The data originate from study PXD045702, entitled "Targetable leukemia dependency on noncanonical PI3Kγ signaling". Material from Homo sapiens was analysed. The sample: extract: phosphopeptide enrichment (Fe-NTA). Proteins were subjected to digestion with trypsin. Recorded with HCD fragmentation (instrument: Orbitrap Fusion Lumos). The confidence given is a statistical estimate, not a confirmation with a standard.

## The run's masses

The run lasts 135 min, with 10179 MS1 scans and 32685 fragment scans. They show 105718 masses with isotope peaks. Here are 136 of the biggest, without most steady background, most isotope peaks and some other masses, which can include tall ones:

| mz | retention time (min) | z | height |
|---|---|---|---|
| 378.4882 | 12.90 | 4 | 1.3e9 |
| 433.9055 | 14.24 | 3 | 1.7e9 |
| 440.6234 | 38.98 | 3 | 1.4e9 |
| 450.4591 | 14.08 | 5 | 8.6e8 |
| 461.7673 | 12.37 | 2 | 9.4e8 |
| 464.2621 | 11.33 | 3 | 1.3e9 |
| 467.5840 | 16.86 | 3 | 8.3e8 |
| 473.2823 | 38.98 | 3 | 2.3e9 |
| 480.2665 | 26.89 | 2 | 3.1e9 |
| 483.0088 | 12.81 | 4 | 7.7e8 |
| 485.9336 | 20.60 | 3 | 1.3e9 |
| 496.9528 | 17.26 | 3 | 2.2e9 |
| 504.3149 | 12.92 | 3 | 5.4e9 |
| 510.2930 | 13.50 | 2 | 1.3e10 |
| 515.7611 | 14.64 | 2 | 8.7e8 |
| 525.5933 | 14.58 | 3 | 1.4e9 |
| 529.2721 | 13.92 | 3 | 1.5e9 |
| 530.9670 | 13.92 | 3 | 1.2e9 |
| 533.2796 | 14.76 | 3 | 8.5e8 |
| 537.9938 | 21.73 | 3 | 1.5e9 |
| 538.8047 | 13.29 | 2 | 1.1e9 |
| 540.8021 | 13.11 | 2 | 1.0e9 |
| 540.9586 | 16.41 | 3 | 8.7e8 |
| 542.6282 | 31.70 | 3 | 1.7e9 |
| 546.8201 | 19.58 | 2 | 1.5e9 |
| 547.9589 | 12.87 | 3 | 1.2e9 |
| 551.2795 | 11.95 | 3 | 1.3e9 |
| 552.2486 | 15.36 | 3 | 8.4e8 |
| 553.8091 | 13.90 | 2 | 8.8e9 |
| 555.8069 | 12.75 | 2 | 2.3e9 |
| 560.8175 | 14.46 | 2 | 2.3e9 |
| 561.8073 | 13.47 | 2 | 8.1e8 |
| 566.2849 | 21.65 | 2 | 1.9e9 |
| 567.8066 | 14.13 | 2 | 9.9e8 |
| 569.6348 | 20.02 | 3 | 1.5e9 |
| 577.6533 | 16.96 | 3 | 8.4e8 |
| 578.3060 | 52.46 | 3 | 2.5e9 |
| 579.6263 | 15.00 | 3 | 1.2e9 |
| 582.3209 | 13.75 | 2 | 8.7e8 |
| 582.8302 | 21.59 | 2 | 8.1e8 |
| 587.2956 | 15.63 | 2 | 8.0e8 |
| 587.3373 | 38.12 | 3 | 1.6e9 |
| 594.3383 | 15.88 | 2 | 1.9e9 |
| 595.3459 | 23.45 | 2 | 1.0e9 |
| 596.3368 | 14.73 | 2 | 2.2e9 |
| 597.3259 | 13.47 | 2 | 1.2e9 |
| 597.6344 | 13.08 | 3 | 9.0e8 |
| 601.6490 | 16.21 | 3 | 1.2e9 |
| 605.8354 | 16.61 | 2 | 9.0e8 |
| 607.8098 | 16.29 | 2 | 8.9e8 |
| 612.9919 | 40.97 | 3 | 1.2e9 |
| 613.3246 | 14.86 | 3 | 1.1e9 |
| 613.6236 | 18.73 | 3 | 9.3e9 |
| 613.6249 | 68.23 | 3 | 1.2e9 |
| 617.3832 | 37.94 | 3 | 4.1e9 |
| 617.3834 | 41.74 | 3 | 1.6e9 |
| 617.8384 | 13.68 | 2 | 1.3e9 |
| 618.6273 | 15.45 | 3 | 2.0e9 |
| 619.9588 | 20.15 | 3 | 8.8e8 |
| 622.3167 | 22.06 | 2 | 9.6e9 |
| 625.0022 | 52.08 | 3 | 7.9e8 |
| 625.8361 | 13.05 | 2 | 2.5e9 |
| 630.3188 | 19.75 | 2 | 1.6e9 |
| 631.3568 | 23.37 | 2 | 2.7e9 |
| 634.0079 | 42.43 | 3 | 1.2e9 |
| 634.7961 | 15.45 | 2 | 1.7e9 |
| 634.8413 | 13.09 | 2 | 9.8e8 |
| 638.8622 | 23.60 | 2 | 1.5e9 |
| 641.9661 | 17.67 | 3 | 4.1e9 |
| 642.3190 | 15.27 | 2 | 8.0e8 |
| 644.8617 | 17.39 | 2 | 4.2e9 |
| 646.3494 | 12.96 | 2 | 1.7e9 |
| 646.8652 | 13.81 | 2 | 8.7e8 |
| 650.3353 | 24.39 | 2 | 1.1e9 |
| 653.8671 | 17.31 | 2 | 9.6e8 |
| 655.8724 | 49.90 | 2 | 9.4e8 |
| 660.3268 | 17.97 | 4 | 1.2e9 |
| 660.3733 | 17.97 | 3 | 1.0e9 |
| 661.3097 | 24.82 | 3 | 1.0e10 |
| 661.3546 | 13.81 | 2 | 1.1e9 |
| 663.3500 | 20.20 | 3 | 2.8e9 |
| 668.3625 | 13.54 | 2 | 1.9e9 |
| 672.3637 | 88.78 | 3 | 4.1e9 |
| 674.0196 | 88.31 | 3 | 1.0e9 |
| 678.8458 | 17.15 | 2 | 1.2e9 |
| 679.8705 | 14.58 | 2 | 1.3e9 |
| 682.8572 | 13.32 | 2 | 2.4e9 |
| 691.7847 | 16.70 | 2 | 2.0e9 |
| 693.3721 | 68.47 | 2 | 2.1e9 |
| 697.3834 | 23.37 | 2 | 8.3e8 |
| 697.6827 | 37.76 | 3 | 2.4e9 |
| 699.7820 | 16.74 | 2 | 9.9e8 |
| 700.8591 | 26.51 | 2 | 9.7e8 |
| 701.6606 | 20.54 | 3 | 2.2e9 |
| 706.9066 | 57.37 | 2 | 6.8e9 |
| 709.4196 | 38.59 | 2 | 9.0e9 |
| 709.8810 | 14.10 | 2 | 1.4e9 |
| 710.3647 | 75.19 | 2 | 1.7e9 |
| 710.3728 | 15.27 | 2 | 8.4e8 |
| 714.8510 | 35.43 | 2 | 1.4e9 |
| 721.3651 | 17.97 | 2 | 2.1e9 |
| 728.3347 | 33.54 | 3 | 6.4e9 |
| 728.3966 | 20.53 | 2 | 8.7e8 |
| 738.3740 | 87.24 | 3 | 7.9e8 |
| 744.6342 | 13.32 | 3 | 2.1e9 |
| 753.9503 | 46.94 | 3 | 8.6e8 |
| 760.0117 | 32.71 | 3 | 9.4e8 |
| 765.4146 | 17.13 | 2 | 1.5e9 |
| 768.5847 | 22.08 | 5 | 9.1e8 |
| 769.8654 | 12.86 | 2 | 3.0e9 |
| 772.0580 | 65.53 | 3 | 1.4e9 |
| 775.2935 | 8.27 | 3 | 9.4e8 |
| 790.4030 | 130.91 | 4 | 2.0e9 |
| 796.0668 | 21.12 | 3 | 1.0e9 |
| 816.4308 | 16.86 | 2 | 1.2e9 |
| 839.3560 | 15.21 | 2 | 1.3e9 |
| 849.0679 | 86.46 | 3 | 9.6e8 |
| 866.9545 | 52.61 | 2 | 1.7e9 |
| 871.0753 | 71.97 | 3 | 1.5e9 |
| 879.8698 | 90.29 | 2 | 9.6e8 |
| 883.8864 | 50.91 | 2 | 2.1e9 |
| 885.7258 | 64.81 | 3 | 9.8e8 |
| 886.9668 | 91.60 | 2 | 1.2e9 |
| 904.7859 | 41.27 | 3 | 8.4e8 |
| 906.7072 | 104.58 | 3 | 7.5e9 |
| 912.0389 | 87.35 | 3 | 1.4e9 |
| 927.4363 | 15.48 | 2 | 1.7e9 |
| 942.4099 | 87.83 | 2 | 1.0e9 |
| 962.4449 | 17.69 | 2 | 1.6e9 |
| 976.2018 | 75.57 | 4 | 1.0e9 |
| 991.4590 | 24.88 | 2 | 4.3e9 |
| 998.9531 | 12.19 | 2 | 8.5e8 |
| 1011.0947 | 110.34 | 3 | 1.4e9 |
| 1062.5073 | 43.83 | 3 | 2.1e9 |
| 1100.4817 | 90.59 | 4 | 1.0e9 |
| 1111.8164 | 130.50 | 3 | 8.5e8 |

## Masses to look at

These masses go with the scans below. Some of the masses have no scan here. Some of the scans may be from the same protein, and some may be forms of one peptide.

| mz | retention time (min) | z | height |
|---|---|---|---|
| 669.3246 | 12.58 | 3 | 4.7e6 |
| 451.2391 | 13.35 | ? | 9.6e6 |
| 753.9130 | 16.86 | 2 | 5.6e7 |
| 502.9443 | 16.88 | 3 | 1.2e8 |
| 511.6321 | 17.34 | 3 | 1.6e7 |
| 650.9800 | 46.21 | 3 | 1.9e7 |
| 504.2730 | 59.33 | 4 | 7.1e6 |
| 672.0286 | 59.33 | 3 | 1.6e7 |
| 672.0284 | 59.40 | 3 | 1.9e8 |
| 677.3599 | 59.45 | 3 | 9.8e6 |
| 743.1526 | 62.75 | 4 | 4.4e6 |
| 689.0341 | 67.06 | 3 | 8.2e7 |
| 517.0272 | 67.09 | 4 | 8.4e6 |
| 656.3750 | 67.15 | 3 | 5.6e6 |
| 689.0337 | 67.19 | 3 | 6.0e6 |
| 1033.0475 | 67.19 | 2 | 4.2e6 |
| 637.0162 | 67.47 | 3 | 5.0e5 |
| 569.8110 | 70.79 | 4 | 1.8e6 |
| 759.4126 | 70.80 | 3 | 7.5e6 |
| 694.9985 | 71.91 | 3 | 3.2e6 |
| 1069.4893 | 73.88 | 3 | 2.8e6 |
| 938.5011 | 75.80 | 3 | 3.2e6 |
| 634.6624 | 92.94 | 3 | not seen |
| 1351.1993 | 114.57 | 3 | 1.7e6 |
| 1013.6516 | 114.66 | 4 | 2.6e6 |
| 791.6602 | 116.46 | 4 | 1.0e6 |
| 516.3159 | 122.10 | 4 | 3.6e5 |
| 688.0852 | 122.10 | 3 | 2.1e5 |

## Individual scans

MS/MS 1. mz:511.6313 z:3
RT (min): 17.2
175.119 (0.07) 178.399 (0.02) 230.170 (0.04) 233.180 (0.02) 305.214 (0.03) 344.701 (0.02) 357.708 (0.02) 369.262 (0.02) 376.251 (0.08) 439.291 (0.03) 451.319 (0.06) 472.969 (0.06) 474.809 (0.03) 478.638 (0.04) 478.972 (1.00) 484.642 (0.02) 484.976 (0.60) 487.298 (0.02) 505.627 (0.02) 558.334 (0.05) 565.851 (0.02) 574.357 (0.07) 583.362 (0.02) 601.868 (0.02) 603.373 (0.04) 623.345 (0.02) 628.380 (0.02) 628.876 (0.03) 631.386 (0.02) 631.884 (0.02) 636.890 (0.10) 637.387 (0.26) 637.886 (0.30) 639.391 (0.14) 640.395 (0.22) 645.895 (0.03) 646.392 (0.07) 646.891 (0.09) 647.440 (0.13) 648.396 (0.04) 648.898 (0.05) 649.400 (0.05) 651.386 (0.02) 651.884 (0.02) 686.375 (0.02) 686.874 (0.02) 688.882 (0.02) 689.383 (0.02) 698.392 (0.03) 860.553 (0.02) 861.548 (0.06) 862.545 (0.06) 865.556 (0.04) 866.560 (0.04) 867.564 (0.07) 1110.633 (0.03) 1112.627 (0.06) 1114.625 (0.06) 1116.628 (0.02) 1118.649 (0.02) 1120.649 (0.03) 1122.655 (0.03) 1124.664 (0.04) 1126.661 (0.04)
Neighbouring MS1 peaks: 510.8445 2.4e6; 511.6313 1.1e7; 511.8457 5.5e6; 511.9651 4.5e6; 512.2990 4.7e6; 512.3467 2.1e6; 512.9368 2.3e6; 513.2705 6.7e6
Marked peaks: 175.119 y1, 487.298 y4, 558.334 y5, 369.262 b1++, 623.345 b6++, 698.392 y7-H3PO4, 439.291 b3-H3PO4++, 474.809 b4-H3PO4++, 574.357 b6-H3PO4++, 478.972 p-H3PO4+++, 505.627 p-H2O+++, 305.214 whole tag
Peptide matches:
1) (tmtpro)-K(tmtpro)AS(ph)AAQLR (0.99)
From: NEDD8-conjugating enzyme Ubc12 (UBE2M, P61081)

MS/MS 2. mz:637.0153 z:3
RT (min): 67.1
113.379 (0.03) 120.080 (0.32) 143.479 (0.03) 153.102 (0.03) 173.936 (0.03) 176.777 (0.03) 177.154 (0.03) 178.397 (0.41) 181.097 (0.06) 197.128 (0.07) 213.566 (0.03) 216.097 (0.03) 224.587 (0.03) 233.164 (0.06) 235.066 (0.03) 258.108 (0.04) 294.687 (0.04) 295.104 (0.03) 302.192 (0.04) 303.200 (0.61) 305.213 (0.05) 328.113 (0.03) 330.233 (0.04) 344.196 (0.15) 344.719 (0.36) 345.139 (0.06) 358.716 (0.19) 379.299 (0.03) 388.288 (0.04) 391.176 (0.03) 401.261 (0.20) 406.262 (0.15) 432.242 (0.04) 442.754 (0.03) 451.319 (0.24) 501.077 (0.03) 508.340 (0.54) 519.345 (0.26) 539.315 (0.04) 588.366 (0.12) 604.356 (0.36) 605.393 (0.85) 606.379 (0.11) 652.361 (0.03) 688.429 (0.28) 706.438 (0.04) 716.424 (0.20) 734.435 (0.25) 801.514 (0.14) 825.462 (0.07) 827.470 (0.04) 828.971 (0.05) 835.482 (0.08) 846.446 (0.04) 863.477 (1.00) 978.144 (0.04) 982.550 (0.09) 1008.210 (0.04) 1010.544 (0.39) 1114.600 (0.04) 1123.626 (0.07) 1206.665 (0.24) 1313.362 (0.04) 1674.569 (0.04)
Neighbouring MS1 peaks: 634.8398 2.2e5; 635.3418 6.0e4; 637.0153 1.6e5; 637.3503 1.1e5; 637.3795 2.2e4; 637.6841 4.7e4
Marked peaks: 451.319 y1, 508.340 y2, 605.393 y3, 303.200 y3++, 406.262 b1, 519.345 b2, 606.379 b3, 734.435 b4, 863.477 b5, 1010.544 b6, 1123.626 b7, 294.687 y3-NH3++, 688.429 y4-H3PO4, 344.719 y4-H3PO4++, 801.514 y5-H3PO4, 401.261 y5-H3PO4++, 539.315 y7-H3PO4++, 588.366 b3-H2O, 716.424 b4-H2O, 846.446 b5-NH3, 1206.665 b8-H3PO4, 706.438 a4, 835.482 a5, 982.550 a6, 604.356 p-H3PO4+++, 216.097 internal-SQ, 258.108 internal-QE, 295.104 internal-LT(ph), 345.139 internal-SQE, 120.080 imm F, 305.213 whole tag
Peptide matches:
1) (tmtpro)-TISQEFLT(ph)PGK(tmtpro) (0.99)
From: Nexilin (NEXN, Q0ZGT2)

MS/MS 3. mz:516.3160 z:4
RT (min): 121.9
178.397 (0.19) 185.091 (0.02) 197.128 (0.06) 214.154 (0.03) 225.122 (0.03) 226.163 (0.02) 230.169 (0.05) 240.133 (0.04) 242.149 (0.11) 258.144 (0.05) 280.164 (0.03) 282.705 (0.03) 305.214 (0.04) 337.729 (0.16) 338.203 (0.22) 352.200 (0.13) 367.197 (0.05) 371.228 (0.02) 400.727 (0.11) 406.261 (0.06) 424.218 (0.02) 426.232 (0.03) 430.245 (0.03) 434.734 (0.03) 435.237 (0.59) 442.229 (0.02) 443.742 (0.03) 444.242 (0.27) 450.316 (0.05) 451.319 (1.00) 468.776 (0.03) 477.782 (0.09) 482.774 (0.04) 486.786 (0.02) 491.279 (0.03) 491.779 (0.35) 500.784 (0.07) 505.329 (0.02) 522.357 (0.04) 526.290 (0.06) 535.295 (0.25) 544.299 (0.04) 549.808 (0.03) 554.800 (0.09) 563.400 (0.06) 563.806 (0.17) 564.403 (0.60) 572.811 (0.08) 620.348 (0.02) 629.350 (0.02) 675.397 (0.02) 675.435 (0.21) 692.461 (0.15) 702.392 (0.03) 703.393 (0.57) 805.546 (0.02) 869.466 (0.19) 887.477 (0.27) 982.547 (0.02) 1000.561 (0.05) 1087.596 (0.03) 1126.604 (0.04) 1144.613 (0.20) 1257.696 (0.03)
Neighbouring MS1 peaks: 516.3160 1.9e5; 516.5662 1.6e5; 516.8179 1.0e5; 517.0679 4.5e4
Marked peaks: 451.319 y1, 226.163 y1++, 564.403 y2, 282.705 y2++, 692.461 y3, 805.546 y4, 406.261 b1, 505.329 b2, 703.393 b4, 887.477 b6, 1000.561 b7, 1087.596 b8, 1144.613 b9, 1257.696 b10, 675.435 y3-NH3, 869.466 b6-H2O, 982.547 b7-H2O, 1126.604 b9-H2O, 675.397 a4, 185.091 internal-PS, 214.154 internal-LQ-CO, 240.133 internal-LSG-H2O, 242.149 internal-LQ, 258.144 internal-LSG, 371.228 internal-LSGL, 442.229 internal-PSLSG, 305.214 whole tag
Peptide matches:
1) (tmtpro)-TVS(-h2o)EPSLSGLLQIK(tmtpro) (0.85)
2) (tmtpro)-TVSE(-h2o)PSLSGLLQIK(tmtpro) (0.05)
The peaks do not settle the modification site.
From: Methylcytosine dioxygenase TET2 (TET2, Q6N021)

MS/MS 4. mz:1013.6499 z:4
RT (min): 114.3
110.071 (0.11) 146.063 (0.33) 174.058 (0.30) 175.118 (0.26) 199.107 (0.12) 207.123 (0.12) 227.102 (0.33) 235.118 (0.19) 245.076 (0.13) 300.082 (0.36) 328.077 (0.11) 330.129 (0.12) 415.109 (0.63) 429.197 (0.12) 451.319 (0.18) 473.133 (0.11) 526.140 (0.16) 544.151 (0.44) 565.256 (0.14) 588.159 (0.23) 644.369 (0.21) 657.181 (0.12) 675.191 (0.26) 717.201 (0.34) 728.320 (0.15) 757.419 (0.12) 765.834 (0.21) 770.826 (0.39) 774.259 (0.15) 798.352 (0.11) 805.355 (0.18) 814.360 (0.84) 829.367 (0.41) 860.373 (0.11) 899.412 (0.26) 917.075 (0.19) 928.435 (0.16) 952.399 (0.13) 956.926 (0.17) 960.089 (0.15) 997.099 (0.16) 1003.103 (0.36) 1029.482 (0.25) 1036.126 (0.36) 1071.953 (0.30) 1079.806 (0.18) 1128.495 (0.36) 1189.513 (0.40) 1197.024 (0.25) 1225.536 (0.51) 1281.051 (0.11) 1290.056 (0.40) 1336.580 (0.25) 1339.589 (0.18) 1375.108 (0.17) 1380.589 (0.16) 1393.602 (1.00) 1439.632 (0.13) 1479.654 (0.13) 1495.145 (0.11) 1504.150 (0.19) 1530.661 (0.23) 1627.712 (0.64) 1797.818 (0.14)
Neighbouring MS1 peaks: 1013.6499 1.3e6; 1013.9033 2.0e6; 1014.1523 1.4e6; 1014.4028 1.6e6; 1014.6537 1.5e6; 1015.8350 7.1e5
Marked peaks: 175.118 y1, 565.256 y5, 728.320 y6, 829.367 y7, 928.435 y8, 1029.482 y9, 1189.513 y10, 1336.580 y11, 1393.602 y12, 1530.661 y13, 765.834 y13++, 1627.712 y14, 814.360 y14++, 1797.818 y16, 899.412 y16++, 956.926 y17++, 1071.953 y19++, 1128.495 y20++, 1197.024 y21++, 798.352 y21+++, 1225.536 y22++, 1290.056 y23++, 860.373 y23+++, 1339.589 y24++, 1375.108 y25++, 917.075 y25+++, 1439.632 y26++, 960.089 y26+++, 1504.150 y27++, 1003.103 y27+++, 1036.126 y28+++, 1079.806 y29+++, 174.058 b1, 805.355 y14-H2O++, 1281.051 y23-H2O++, 1495.145 y27-H2O++, 473.133 b4-H3PO4, 588.159 b5-H3PO4, 717.201 b6-H3PO4, 146.063 a1, 207.123 internal-PH-CO, 235.118 internal-PH, 245.076 internal-DE, 330.129 internal-EEA, 429.197 internal-VEEA, 110.071 imm H
Peptide matches:
1) (ac)-MDS(ph)DDEMVEEAVEGHLDDDGLPHGFC(cam)TVTYSSTDR (0.99)
From: Histone-lysine N-methyltransferase SETD7 (SETD7, Q8WTS6)

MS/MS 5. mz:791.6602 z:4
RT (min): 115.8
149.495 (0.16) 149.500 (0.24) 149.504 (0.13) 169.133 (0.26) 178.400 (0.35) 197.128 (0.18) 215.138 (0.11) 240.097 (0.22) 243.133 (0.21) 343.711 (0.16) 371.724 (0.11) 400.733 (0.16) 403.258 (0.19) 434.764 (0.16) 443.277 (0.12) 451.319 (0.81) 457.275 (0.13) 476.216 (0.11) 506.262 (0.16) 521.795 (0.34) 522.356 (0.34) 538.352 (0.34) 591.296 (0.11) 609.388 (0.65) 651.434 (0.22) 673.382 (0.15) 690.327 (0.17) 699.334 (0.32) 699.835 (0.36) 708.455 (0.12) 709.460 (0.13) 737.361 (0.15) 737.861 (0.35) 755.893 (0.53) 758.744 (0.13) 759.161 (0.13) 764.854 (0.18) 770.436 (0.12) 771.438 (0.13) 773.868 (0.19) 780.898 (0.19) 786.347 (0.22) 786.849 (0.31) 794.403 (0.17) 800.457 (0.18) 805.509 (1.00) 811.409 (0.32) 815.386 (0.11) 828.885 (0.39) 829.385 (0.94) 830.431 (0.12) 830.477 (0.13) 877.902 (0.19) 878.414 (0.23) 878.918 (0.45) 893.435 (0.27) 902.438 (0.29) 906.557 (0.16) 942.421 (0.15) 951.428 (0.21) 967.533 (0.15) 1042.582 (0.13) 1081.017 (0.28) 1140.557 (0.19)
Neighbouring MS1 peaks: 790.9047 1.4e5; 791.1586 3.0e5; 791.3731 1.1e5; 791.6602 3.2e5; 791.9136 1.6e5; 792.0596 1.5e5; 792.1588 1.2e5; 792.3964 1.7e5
Marked peaks: 451.319 y1, 830.477 y4, 967.533 y5, 755.893 y10++, 1140.557 b7, 811.409 y11-H2O++, 800.457 b5-H3PO4, 1042.582 b7-H3PO4
Peptide matches:
1) (tmtpro)-LNAT(ph)NIELATVQ(deam)PGQNFHMFTK(tmtpro) (0.45)
2) (tmtpro)-LNAT(ph)NIELATVQPGQNFHMFTK(tmtpro) via the M+1 peak (0.40)
3) another sequence or form (0.15)
The 1 Da shift has two readings: isotope or deamidation.
From: Proteasome subunit alpha type-5 (PSMA5, P28066)

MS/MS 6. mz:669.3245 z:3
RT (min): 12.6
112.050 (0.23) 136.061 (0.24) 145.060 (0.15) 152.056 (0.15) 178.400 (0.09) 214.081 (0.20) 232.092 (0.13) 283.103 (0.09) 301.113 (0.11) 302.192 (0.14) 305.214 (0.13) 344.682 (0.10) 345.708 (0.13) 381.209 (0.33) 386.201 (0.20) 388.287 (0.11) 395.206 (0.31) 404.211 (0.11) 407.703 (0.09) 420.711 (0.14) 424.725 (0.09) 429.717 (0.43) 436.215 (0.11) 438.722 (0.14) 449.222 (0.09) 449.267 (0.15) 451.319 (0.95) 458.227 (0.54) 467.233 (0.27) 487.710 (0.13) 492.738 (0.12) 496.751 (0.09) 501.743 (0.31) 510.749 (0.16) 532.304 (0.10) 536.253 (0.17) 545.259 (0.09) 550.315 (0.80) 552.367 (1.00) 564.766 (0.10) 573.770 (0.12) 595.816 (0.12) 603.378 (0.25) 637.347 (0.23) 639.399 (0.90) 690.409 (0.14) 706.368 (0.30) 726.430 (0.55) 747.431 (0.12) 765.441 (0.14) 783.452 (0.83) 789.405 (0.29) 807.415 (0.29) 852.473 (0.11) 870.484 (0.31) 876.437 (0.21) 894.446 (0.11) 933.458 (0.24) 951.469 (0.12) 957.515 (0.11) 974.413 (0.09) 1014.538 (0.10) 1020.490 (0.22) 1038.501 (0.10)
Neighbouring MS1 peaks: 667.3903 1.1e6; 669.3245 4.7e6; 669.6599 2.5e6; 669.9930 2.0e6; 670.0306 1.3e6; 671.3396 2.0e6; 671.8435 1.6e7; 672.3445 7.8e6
Marked peaks: 451.319 y1, 552.367 y2, 639.399 y3, 726.430 y4, 783.452 y5, 870.484 y6, 957.515 y7, 1014.538 y8, 449.267 b2, 550.315 b3, 637.347 b4, 765.441 y5-H2O, 852.473 y6-H2O, 532.304 b3-H2O, 706.368 b5-H3PO4, 807.415 b6-H3PO4, 894.446 b7-H3PO4, 974.413 b7-H2O, 951.469 b8-H3PO4, 1038.501 b9-H3PO4, 145.060 internal-SG, 214.081 internal-SGS-H2O, 232.092 internal-SGS, 305.214 whole tag
Peptide matches:
1) (tmtpro)-GSTSS(ph)TSGSSGSSTK(tmtpro) (0.90)
From: SAFB-like transcription modulator (SLTM, Q9NWH9)

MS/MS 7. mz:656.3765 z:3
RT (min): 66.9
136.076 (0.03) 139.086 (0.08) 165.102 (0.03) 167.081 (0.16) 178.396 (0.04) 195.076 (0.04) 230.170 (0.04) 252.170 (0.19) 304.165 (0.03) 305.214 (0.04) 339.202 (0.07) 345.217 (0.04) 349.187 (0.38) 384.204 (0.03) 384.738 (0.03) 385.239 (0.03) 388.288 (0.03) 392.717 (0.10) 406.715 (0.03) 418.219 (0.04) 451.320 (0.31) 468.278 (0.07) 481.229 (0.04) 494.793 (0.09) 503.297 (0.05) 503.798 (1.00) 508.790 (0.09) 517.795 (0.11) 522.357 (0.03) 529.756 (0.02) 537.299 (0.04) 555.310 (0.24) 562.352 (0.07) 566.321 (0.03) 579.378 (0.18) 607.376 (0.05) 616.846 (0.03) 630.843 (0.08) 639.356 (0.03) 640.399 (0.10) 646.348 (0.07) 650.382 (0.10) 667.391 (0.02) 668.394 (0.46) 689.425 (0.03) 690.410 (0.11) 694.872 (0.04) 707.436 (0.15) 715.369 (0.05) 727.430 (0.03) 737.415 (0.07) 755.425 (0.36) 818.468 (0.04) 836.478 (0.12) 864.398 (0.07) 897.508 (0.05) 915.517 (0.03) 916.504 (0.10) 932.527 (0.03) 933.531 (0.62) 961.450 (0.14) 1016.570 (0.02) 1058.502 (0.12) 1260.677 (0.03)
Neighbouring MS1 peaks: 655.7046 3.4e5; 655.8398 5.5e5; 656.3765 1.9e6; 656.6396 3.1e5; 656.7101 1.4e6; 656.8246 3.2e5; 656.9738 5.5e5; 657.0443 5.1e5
Marked peaks: 451.320 y1, 579.378 y2, 707.436 y3, 836.478 y4, 933.531 y5, 468.278 b1, 555.310 b2, 668.394 b3, 755.425 b4, 1260.677 b9, 562.352 y2-NH3, 689.425 y3-H2O, 690.410 y3-NH3, 818.468 y4-H2O, 915.517 y5-H2O, 916.504 y5-NH3, 537.299 b2-H2O, 737.415 b4-H2O, 1016.570 b7-H2O, 640.399 a3, 727.430 a4, 139.086 internal-S(-h2o)P-CO, 167.081 internal-S(-h2o)P, 136.076 imm Y, 305.214 whole tag
Peptide matches:
1) (tmtpro)-YSISLS(-h2o)PPEQQK(tmtpro) (0.85)
2) another sequence or form (0.15)
From: Arf-GAP with coiled-coil, ANK repeat and PH domain-containing protein 2 (ACAP2, Q15057)

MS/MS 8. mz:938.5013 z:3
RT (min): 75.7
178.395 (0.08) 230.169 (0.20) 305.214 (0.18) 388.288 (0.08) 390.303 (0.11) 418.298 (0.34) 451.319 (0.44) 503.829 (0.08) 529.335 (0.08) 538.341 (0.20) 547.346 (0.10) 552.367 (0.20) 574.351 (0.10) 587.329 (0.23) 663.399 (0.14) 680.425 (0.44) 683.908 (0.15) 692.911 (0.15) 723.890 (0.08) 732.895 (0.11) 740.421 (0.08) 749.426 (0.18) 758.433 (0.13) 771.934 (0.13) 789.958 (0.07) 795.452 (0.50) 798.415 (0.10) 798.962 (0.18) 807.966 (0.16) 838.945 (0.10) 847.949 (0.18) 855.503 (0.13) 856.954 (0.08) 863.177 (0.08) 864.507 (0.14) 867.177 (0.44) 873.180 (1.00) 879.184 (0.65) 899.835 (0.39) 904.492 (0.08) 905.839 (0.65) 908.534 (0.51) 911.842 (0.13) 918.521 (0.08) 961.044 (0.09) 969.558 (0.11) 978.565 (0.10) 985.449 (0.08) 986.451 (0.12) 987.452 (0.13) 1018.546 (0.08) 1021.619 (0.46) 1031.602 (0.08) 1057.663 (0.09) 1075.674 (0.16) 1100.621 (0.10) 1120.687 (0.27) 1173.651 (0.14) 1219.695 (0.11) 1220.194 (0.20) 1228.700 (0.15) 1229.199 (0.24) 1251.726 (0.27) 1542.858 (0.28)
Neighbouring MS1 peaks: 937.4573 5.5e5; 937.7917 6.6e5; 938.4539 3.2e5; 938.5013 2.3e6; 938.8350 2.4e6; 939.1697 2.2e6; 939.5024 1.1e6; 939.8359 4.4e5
Marked peaks: 451.319 y1, 552.367 y2, 680.425 y3, 795.452 y4, 908.534 y5, 1021.619 y6, 1120.687 y7, 1251.726 y8, 1542.858 y11, 771.934 y11++, 418.298 b1, 663.399 y3-NH3, 574.351 b3-H3PO4, 503.829 b4-H3PO4++, 1173.651 b5-H3PO4, 587.329 b5-H3PO4++, 732.895 b8-H3PO4++, 798.415 b9-H3PO4++, 847.949 b10-H3PO4++, 904.492 b11-H3PO4++, 1018.546 b13-H3PO4++, 390.303 a1, 905.839 p-H3PO4+++, 305.214 whole tag
Peptide matches:
1) (tmtpro)-ISS(ph)K(tmtpro)S(ph)PGHMVILDQTK(tmtpro) (0.55)
2) (tmtpro)-IS(ph)SK(tmtpro)S(ph)PGHMVILDQTK(tmtpro) (0.40)
The peaks do not settle the modification site.
From: SAFB-like transcription modulator (SLTM, Q9NWH9)

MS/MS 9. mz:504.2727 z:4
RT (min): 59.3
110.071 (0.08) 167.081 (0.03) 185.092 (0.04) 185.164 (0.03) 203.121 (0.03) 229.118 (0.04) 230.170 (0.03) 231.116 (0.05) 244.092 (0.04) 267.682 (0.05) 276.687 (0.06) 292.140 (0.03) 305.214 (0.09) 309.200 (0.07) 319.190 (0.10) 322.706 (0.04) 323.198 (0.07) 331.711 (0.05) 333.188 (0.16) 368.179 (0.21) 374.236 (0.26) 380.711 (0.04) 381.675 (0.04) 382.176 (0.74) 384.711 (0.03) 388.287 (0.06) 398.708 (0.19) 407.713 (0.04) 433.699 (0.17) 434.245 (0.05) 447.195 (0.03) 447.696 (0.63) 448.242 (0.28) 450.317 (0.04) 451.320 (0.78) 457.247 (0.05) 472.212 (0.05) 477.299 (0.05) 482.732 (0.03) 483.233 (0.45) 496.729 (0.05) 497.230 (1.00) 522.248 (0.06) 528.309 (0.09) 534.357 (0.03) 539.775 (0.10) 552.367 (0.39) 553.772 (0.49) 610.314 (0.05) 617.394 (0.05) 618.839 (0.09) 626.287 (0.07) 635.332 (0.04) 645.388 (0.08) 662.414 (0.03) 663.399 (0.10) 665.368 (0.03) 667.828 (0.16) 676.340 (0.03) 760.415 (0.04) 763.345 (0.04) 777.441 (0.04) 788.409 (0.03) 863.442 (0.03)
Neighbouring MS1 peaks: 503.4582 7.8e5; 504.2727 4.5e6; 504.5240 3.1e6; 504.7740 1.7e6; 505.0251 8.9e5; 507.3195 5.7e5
Marked peaks: 451.320 y1, 552.367 y2, 276.687 y2++, 472.212 b1, 626.287 b3, 763.345 b4, 382.176 b4++, 447.696 b5++, 497.230 b6++, 553.772 b7++, 610.314 b8++, 667.828 b9++, 534.357 y2-H2O, 267.682 y2-H2O++, 662.414 y3-H2O, 663.399 y3-NH3, 331.711 y3-H2O++, 777.441 y4-H2O, 528.309 b3-H3PO4, 665.368 b4-H3PO4, 333.188 b4-H3PO4++, 398.708 b5-H3PO4++, 448.242 b6-H3PO4++, 618.839 b9-H3PO4++, 203.121 internal-MV-CO, 229.118 internal-LD, 231.116 internal-MV, 244.092 internal-DQ, 292.140 internal-PGH, 522.248 internal-PGHMV, 635.332 internal-PGHMVI, 110.071 imm H, 305.214 whole tag
Peptide matches:
1) (tmtpro)-S(ph)PGHMVILDQTK(tmtpro) (0.99)
From: SAFB-like transcription modulator (SLTM, Q9NWH9)

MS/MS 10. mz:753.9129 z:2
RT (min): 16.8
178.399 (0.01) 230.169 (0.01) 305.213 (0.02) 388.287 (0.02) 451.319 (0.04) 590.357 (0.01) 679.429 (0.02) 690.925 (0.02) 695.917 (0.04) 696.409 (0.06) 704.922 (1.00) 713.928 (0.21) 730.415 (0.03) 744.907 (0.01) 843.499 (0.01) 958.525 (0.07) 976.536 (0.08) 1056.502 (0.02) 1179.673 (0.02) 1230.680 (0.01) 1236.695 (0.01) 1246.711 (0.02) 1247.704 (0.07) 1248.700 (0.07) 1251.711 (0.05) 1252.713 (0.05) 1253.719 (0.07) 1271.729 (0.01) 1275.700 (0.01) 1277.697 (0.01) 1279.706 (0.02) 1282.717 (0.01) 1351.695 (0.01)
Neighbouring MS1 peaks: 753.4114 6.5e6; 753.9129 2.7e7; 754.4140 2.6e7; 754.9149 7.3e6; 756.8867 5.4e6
Marked peaks: 451.319 y1, 679.429 y3, 590.357 b2, 1056.502 b6, 730.415 b4-H3PO4, 843.499 b5-H3PO4, 958.525 b6-H3PO4, 704.922 p-H3PO4++, 744.907 p-H2O++, 305.213 whole tag
Peptide matches:
1) (tmtpro)-ERAS(ph)LDK(tmtpro) (0.98)
From: SAFB-like transcription modulator (SLTM, Q9NWH9)

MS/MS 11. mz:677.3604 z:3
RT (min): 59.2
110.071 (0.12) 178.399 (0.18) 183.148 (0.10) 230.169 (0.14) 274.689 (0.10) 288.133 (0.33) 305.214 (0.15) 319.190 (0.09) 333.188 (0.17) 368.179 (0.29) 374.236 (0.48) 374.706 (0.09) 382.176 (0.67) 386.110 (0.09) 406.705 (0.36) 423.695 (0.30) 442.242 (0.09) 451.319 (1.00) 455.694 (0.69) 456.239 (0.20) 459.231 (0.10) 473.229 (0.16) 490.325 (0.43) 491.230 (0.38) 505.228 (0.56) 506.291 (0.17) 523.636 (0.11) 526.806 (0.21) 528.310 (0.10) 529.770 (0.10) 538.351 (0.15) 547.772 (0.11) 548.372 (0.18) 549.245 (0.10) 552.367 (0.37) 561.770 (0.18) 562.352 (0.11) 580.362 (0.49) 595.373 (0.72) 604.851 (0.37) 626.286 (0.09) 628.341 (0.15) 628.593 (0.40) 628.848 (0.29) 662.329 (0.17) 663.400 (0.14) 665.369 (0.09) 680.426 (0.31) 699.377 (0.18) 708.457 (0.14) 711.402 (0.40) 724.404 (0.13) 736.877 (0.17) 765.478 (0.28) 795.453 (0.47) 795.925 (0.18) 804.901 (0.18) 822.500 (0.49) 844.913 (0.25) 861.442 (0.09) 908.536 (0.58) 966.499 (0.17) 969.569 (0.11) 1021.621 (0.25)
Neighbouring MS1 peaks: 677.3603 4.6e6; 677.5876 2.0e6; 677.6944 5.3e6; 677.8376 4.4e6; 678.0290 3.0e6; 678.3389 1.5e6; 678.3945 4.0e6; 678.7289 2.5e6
Compared with scan 9, this peptide measures about 16.00 Da heavier. Recurring here: that scan's b3, b4++, y1 and y2. Moved by the same mass, divided by the ion's charge: scan 9's b5++ to 455.694, b6++ to 505.228, b7++ to 561.770.
Marked peaks: 451.319 y1, 552.367 y2, 680.426 y3, 795.453 y4, 908.536 y5, 1021.621 y6, 626.286 b3, 382.176 b4++, 455.694 b5++, 505.228 b6++, 561.770 b7++, 663.400 y3-NH3, 528.310 b3-H3PO4, 665.369 b4-H3PO4, 333.188 b4-H3PO4++, 406.705 b5-H3PO4++, 456.239 b6-H3PO4++, 110.071 imm H, 305.214 whole tag
Peptide matches:
1) (tmtpro)-S(ph)PGHM(ox)VILDQTK(tmtpro) (0.99)
From: SAFB-like transcription modulator (SLTM, Q9NWH9)

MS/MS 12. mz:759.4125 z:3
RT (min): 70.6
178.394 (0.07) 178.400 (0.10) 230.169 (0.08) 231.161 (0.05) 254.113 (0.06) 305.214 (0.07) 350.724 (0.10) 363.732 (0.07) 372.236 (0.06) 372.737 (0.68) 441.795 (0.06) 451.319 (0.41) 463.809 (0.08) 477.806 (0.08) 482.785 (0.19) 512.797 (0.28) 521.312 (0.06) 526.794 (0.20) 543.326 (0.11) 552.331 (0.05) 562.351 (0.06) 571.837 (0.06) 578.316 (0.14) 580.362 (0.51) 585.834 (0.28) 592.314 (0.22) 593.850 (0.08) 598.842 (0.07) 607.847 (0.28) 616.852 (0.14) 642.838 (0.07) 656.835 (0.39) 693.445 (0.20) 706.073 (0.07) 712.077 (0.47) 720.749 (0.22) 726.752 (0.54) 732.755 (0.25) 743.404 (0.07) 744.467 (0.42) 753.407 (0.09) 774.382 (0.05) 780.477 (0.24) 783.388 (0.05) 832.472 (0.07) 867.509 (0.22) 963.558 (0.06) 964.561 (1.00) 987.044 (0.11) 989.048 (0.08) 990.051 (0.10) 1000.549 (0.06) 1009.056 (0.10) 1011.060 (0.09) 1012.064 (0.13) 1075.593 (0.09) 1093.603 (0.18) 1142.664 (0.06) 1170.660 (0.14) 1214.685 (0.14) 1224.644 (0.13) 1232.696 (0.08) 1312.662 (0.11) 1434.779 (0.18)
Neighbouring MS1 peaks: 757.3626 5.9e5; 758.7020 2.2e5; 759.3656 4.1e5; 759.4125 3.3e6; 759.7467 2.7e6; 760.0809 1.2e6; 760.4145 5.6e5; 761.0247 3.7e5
Marked peaks: 451.319 y1, 580.362 y2, 693.445 y3, 780.477 y4, 867.509 y5, 964.561 y6, 482.785 y6++, 1093.603 y7, 1224.644 y8, 1434.779 y10, 231.161 b1++, 526.794 b6++, 592.314 b7++, 1312.662 b8, 656.835 b8++, 562.351 y2-H2O, 1075.593 y7-H2O, 744.467 b4-H3PO4, 372.737 b4-H3PO4++, 477.806 b6-H3PO4++, 543.326 b7-H3PO4++, 1214.685 b8-H3PO4, 607.847 b8-H3PO4++, 743.404 b11-H3PO4++, 783.388 b11-H2O++, 726.752 p-H3PO4+++, 753.407 p-H2O+++, 305.214 whole tag
Peptide matches:
1) (tmtpro)-RITS(ph)PLMEPSSIEK(tmtpro) (0.95)
From: Proteasome subunit alpha type-5 (PSMA5, P28066)

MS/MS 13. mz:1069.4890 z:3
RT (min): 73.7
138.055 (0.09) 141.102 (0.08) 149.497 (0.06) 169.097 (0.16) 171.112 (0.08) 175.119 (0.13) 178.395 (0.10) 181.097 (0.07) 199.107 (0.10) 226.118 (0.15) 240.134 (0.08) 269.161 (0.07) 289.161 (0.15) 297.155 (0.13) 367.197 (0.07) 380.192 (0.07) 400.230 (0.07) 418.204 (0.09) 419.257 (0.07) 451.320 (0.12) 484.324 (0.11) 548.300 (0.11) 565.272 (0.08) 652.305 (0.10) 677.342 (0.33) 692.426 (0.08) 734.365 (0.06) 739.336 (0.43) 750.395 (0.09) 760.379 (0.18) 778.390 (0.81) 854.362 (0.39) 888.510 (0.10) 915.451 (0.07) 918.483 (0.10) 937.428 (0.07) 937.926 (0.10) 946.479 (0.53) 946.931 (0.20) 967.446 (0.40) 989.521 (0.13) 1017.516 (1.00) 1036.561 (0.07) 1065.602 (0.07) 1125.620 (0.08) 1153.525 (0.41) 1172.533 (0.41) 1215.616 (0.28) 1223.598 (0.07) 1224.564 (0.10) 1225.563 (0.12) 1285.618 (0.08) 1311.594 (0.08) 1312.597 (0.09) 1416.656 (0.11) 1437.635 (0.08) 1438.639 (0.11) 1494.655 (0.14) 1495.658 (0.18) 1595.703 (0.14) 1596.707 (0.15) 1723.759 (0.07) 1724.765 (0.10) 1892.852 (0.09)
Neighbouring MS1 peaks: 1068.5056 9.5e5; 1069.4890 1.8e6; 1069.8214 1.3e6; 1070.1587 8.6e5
Marked peaks: 175.119 y1, 400.230 y3, 915.451 y8, 1172.533 y10, 1285.618 y11, 1416.656 y12, 888.510 b6-H3PO4, 1223.598 b9-H3PO4
Peptide matches:
1) (tmtpro)-ATQTLS(ph)PAS(ph)PSQGVMLPC(cam)GVTEEPQR via the M+1 peak (0.45)
2) (tmtpro)-ATQTLS(ph)PAS(ph)PSQ(deam)GVMLPC(cam)GVTEEPQR (0.35)
3) another sequence or form (0.20)
The 1 Da shift has two readings: isotope or deamidation.
From: Bcl-2-modifying factor (BMF, Q96LC9), if the peptide is right

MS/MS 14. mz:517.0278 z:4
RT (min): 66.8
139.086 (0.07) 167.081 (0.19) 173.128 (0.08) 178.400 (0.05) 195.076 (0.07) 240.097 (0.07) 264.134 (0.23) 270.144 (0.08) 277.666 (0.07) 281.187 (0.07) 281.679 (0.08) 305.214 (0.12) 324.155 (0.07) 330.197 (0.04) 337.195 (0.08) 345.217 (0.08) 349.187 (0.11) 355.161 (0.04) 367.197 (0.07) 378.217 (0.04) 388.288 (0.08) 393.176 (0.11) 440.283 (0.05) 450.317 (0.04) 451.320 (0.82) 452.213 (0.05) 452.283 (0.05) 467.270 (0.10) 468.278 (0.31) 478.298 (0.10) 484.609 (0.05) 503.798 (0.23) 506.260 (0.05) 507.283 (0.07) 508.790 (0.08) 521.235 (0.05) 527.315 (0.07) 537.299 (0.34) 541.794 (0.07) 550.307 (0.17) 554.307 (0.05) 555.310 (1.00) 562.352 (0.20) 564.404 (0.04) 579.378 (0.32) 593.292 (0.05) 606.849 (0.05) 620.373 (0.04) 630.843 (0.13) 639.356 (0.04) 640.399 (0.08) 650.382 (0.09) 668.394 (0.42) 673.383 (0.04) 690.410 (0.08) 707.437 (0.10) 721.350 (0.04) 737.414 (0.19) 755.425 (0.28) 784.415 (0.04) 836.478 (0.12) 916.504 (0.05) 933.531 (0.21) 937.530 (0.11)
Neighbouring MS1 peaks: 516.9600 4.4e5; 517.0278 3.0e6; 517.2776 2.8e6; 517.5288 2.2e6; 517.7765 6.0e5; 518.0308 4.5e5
Relative to scan 7, the neutral mass is about 97.97 Da heavier. Recurring here: that scan's b2, b3, b4, y1, y2, y3, y4 and y5.
Marked peaks: 451.320 y1, 579.378 y2, 707.437 y3, 836.478 y4, 933.531 y5, 467.270 y5++, 468.278 b1, 555.310 b2, 668.394 b3, 755.425 b4, 562.352 y2-NH3, 281.679 y2-NH3++, 690.410 y3-NH3, 916.504 y5-NH3, 507.283 y6-NH3++, 550.307 y7-H3PO4++, 606.849 y8-H3PO4++, 537.299 b2-H2O, 650.382 b3-H2O, 737.414 b4-H2O, 937.530 b6-H3PO4, 440.283 a1, 527.315 a2, 640.399 a3, 324.155 internal-PPE, 355.161 internal-PEQ, 452.213 internal-PPEQ, 305.214 whole tag
Peptide matches:
1) (tmtpro)-YSISLS(ph)PPEQQK(tmtpro) (0.99)
From: Arf-GAP with coiled-coil, ANK repeat and PH domain-containing protein 2 (ACAP2, Q15057)

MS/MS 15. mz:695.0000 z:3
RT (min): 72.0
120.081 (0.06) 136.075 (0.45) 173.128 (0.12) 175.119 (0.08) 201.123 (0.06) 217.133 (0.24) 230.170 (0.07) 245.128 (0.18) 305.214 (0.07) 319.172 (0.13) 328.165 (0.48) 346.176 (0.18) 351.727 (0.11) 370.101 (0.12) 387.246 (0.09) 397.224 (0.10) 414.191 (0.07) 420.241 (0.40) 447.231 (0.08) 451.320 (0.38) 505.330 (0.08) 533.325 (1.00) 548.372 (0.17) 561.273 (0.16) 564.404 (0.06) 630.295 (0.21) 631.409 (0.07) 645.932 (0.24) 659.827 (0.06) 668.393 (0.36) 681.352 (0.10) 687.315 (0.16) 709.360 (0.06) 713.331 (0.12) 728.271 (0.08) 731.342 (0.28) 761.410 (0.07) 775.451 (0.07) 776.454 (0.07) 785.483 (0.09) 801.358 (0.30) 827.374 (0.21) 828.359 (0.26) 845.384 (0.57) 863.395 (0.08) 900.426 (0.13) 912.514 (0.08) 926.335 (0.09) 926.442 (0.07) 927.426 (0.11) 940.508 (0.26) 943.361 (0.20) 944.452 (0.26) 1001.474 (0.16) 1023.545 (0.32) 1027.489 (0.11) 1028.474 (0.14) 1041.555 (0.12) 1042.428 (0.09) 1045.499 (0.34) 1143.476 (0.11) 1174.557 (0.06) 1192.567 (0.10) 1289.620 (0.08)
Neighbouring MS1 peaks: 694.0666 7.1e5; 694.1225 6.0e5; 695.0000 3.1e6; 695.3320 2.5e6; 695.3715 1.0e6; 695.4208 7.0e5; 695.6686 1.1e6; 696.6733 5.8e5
Marked peaks: 175.119 y1, 319.172 y3, 447.231 y4, 561.273 y5, 728.271 y6, 943.361 y8, 1042.428 y9, 1143.476 y10, 420.241 b1, 533.325 b2, 940.508 b5, 1041.555 b6, 630.295 y6-H3PO4, 731.342 y7-H3PO4, 845.384 y8-H3PO4, 926.335 y8-NH3, 944.452 y9-H3PO4, 1045.499 y10-H3PO4, 1192.567 y11-H3PO4, 1289.620 y12-H3PO4, 1023.545 b6-H2O, 505.330 a2, 668.393 a3, 912.514 a5, 173.128 internal-TV-CO, 201.123 internal-TV, 217.133 internal-PF-CO, 245.128 internal-PF, 328.165 internal-PFT-H2O, 346.176 internal-PFT, 120.081 imm F, 136.075 imm Y, 305.214 whole tag
Peptide matches:
1) (tmtpro)-DLYPFTVNTS(ph)NQGSR (0.99)
From: Dedicator of cytokinesis protein 10 (DOCK10, Q96BY6)

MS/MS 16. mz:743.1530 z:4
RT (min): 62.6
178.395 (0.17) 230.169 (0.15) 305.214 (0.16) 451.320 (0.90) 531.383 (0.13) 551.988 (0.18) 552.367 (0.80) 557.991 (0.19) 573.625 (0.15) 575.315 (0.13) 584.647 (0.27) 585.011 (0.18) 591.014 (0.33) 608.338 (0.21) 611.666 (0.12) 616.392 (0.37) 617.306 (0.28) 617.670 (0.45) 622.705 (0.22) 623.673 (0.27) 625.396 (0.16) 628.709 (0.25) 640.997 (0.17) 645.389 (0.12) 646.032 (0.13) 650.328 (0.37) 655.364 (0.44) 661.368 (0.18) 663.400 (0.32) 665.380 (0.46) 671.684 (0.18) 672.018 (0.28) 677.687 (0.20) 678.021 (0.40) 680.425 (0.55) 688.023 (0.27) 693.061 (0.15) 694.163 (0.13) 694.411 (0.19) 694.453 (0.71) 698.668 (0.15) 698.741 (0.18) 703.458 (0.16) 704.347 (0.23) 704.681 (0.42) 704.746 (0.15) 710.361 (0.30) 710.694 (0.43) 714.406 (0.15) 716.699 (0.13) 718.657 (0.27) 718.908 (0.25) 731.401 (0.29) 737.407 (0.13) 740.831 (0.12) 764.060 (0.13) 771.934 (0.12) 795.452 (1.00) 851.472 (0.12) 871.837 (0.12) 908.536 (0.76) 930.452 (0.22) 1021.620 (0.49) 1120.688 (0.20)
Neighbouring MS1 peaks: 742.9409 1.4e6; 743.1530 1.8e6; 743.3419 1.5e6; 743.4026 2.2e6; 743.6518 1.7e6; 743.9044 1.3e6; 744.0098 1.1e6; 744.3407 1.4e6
Relative to scan 11, this peptide measures about 939.52 Da heavier. Shared peaks include that scan's y1, y2, y3, y4, y5 and y6.
Marked peaks: 451.320 y1, 552.367 y2, 680.425 y3, 795.452 y4, 908.536 y5, 1021.620 y6, 1120.688 y7, 771.934 y11++, 573.625 b9+++, 617.306 b10+++, 650.328 b11+++, 688.023 b12+++, 764.060 b14+++, 663.400 y3-NH3, 714.406 y10-H2O++, 665.380 b6-H3PO4++, 718.657 p-H3PO4++++, 305.214 whole tag, 718.908 p-H3PO4++++ isotope
Peptide matches:
1) (tmtpro)-RISS(ph)K(tmtpro)S(ph)PGHMVILDQTK(tmtpro) (0.55)
2) (tmtpro)-RIS(ph)SK(tmtpro)S(ph)PGHMVILDQTK(tmtpro) (0.40)
The peaks do not settle the modification site.
From: SAFB-like transcription modulator (SLTM, Q9NWH9)

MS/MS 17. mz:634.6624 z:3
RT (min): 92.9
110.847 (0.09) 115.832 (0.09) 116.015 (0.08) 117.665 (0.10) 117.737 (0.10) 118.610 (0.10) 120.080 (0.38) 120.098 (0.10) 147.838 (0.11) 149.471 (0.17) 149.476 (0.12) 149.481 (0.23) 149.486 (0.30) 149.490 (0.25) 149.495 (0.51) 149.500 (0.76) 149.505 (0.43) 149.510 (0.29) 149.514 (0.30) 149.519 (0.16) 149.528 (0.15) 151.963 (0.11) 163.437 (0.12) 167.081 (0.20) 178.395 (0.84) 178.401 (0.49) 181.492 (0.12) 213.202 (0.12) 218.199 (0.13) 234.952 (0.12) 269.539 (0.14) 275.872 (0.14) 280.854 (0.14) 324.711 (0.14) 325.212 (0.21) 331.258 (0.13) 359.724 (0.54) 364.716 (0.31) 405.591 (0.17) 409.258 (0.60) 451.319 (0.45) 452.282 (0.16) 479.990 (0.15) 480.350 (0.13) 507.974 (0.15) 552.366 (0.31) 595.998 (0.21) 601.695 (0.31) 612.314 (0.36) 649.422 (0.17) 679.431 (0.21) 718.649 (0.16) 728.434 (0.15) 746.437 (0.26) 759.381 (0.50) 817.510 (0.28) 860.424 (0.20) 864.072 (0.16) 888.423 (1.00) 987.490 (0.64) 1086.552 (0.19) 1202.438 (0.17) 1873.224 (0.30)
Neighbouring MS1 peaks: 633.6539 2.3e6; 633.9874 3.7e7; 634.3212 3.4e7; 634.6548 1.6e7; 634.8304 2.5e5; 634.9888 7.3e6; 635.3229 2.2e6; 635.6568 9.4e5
Marked peaks: 451.319 y1, 552.366 y2, 649.422 y3, 325.212 y3++, 452.282 b1, 612.314 b2, 759.381 b3, 888.423 b4, 987.490 b5, 1086.552 b6, 359.724 y4-H3PO4++, 817.510 y5-H3PO4, 409.258 y5-H3PO4++, 860.424 a4, 120.080 imm F
Peptide matches:
1) (tmtpro)-FC(cam)FEVVS(ph)PTK(tmtpro) (0.99)
From: Arf-GAP with coiled-coil, ANK repeat and PH domain-containing protein 2 (ACAP2, Q15057)

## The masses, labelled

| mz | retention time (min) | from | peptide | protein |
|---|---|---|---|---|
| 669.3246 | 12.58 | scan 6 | (tmtpro)-GSTSS(ph)TSGSSGSSTK(tmtpro) | SLTM |
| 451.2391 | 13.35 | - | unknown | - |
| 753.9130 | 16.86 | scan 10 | (tmtpro)-ERAS(ph)LDK(tmtpro) | SLTM |
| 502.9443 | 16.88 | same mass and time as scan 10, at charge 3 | (tmtpro)-ERAS(ph)LDK(tmtpro) | SLTM |
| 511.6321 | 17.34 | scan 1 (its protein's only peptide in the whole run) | (tmtpro)-K(tmtpro)AS(ph)AAQLR | UBE2M (rests on one peptide) |
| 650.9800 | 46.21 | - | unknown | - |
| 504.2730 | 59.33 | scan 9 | (tmtpro)-S(ph)PGHMVILDQTK(tmtpro) | SLTM |
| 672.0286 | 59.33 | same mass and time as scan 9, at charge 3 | (tmtpro)-S(ph)PGHMVILDQTK(tmtpro) | SLTM |
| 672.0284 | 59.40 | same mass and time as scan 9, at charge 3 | (tmtpro)-S(ph)PGHMVILDQTK(tmtpro) | SLTM |
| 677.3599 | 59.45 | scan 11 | (tmtpro)-S(ph)PGHM(ox)VILDQTK(tmtpro) | SLTM |
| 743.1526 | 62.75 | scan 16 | (tmtpro)-RISS(ph)K(tmtpro)S(ph)PGHMVILDQTK(tmtpro) (site uncertain) | SLTM |
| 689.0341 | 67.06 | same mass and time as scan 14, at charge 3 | (tmtpro)-YSISLS(ph)PPEQQK(tmtpro) | ACAP2 |
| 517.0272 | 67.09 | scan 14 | (tmtpro)-YSISLS(ph)PPEQQK(tmtpro) | ACAP2 |
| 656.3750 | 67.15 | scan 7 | (tmtpro)-YSISLS(-h2o)PPEQQK(tmtpro) | ACAP2 |
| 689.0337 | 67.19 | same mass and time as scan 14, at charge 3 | (tmtpro)-YSISLS(ph)PPEQQK(tmtpro) | ACAP2 |
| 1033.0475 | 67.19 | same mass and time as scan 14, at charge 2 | (tmtpro)-YSISLS(ph)PPEQQK(tmtpro) | ACAP2 |
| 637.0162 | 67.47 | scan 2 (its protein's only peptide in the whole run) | (tmtpro)-TISQEFLT(ph)PGK(tmtpro) | NEXN (rests on one peptide) |
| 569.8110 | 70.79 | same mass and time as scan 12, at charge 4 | (tmtpro)-RITS(ph)PLMEPSSIEK(tmtpro) | PSMA5 |
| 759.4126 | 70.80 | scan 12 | (tmtpro)-RITS(ph)PLMEPSSIEK(tmtpro) | PSMA5 |
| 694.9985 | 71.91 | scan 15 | (tmtpro)-DLYPFTVNTS(ph)NQGSR | DOCK10 |
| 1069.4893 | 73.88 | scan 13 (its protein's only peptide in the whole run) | (tmtpro)-ATQTLS(ph)PAS(ph)PSQGVMLPC(cam)GVTEEPQR via the M+1 peak (only a guess) | BMF, if the peptide is right (rests on one peptide) |
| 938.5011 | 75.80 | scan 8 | (tmtpro)-ISS(ph)K(tmtpro)S(ph)PGHMVILDQTK(tmtpro) (site uncertain) | SLTM |
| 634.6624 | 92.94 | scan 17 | (tmtpro)-FC(cam)FEVVS(ph)PTK(tmtpro) | ACAP2 |
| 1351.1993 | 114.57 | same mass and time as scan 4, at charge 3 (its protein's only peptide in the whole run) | (ac)-MDS(ph)DDEMVEEAVEGHLDDDGLPHGFC(cam)TVTYSSTDR | SETD7 (rests on one peptide) |
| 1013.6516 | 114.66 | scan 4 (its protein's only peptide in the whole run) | (ac)-MDS(ph)DDEMVEEAVEGHLDDDGLPHGFC(cam)TVTYSSTDR | SETD7 (rests on one peptide) |
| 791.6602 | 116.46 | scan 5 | (tmtpro)-LNAT(ph)NIELATVQ(deam)PGQNFHMFTK(tmtpro) (uncertain) | PSMA5 |
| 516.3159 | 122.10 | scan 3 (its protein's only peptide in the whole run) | (tmtpro)-TVS(-h2o)EPSLSGLLQIK(tmtpro) (site uncertain) | TET2 (rests on one peptide) |
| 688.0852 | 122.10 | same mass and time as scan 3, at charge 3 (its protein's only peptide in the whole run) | (tmtpro)-TVS(-h2o)EPSLSGLLQIK(tmtpro) (site uncertain) | TET2 (rests on one peptide) |

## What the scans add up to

- Scans 5 and 12: 2 peptides of Proteasome subunit alpha type-5 (PSMA5, P28066). These scans cover residues 53-66 and 210-231 of its 241 residues.
- Scans 6, 8, 9, 10, 11 and 16: 5 peptides of SAFB-like transcription modulator (SLTM, Q9NWH9). These scans cover residues 370-384, 548-564 and 587-593 of its 1034 residues.
- Scans 7, 14 and 17: 2 peptides of Arf-GAP with coiled-coil, ANK repeat and PH domain-containing protein 2 (ACAP2, Q15057). These scans cover residues 328-337 and 516-527 of its 778 residues.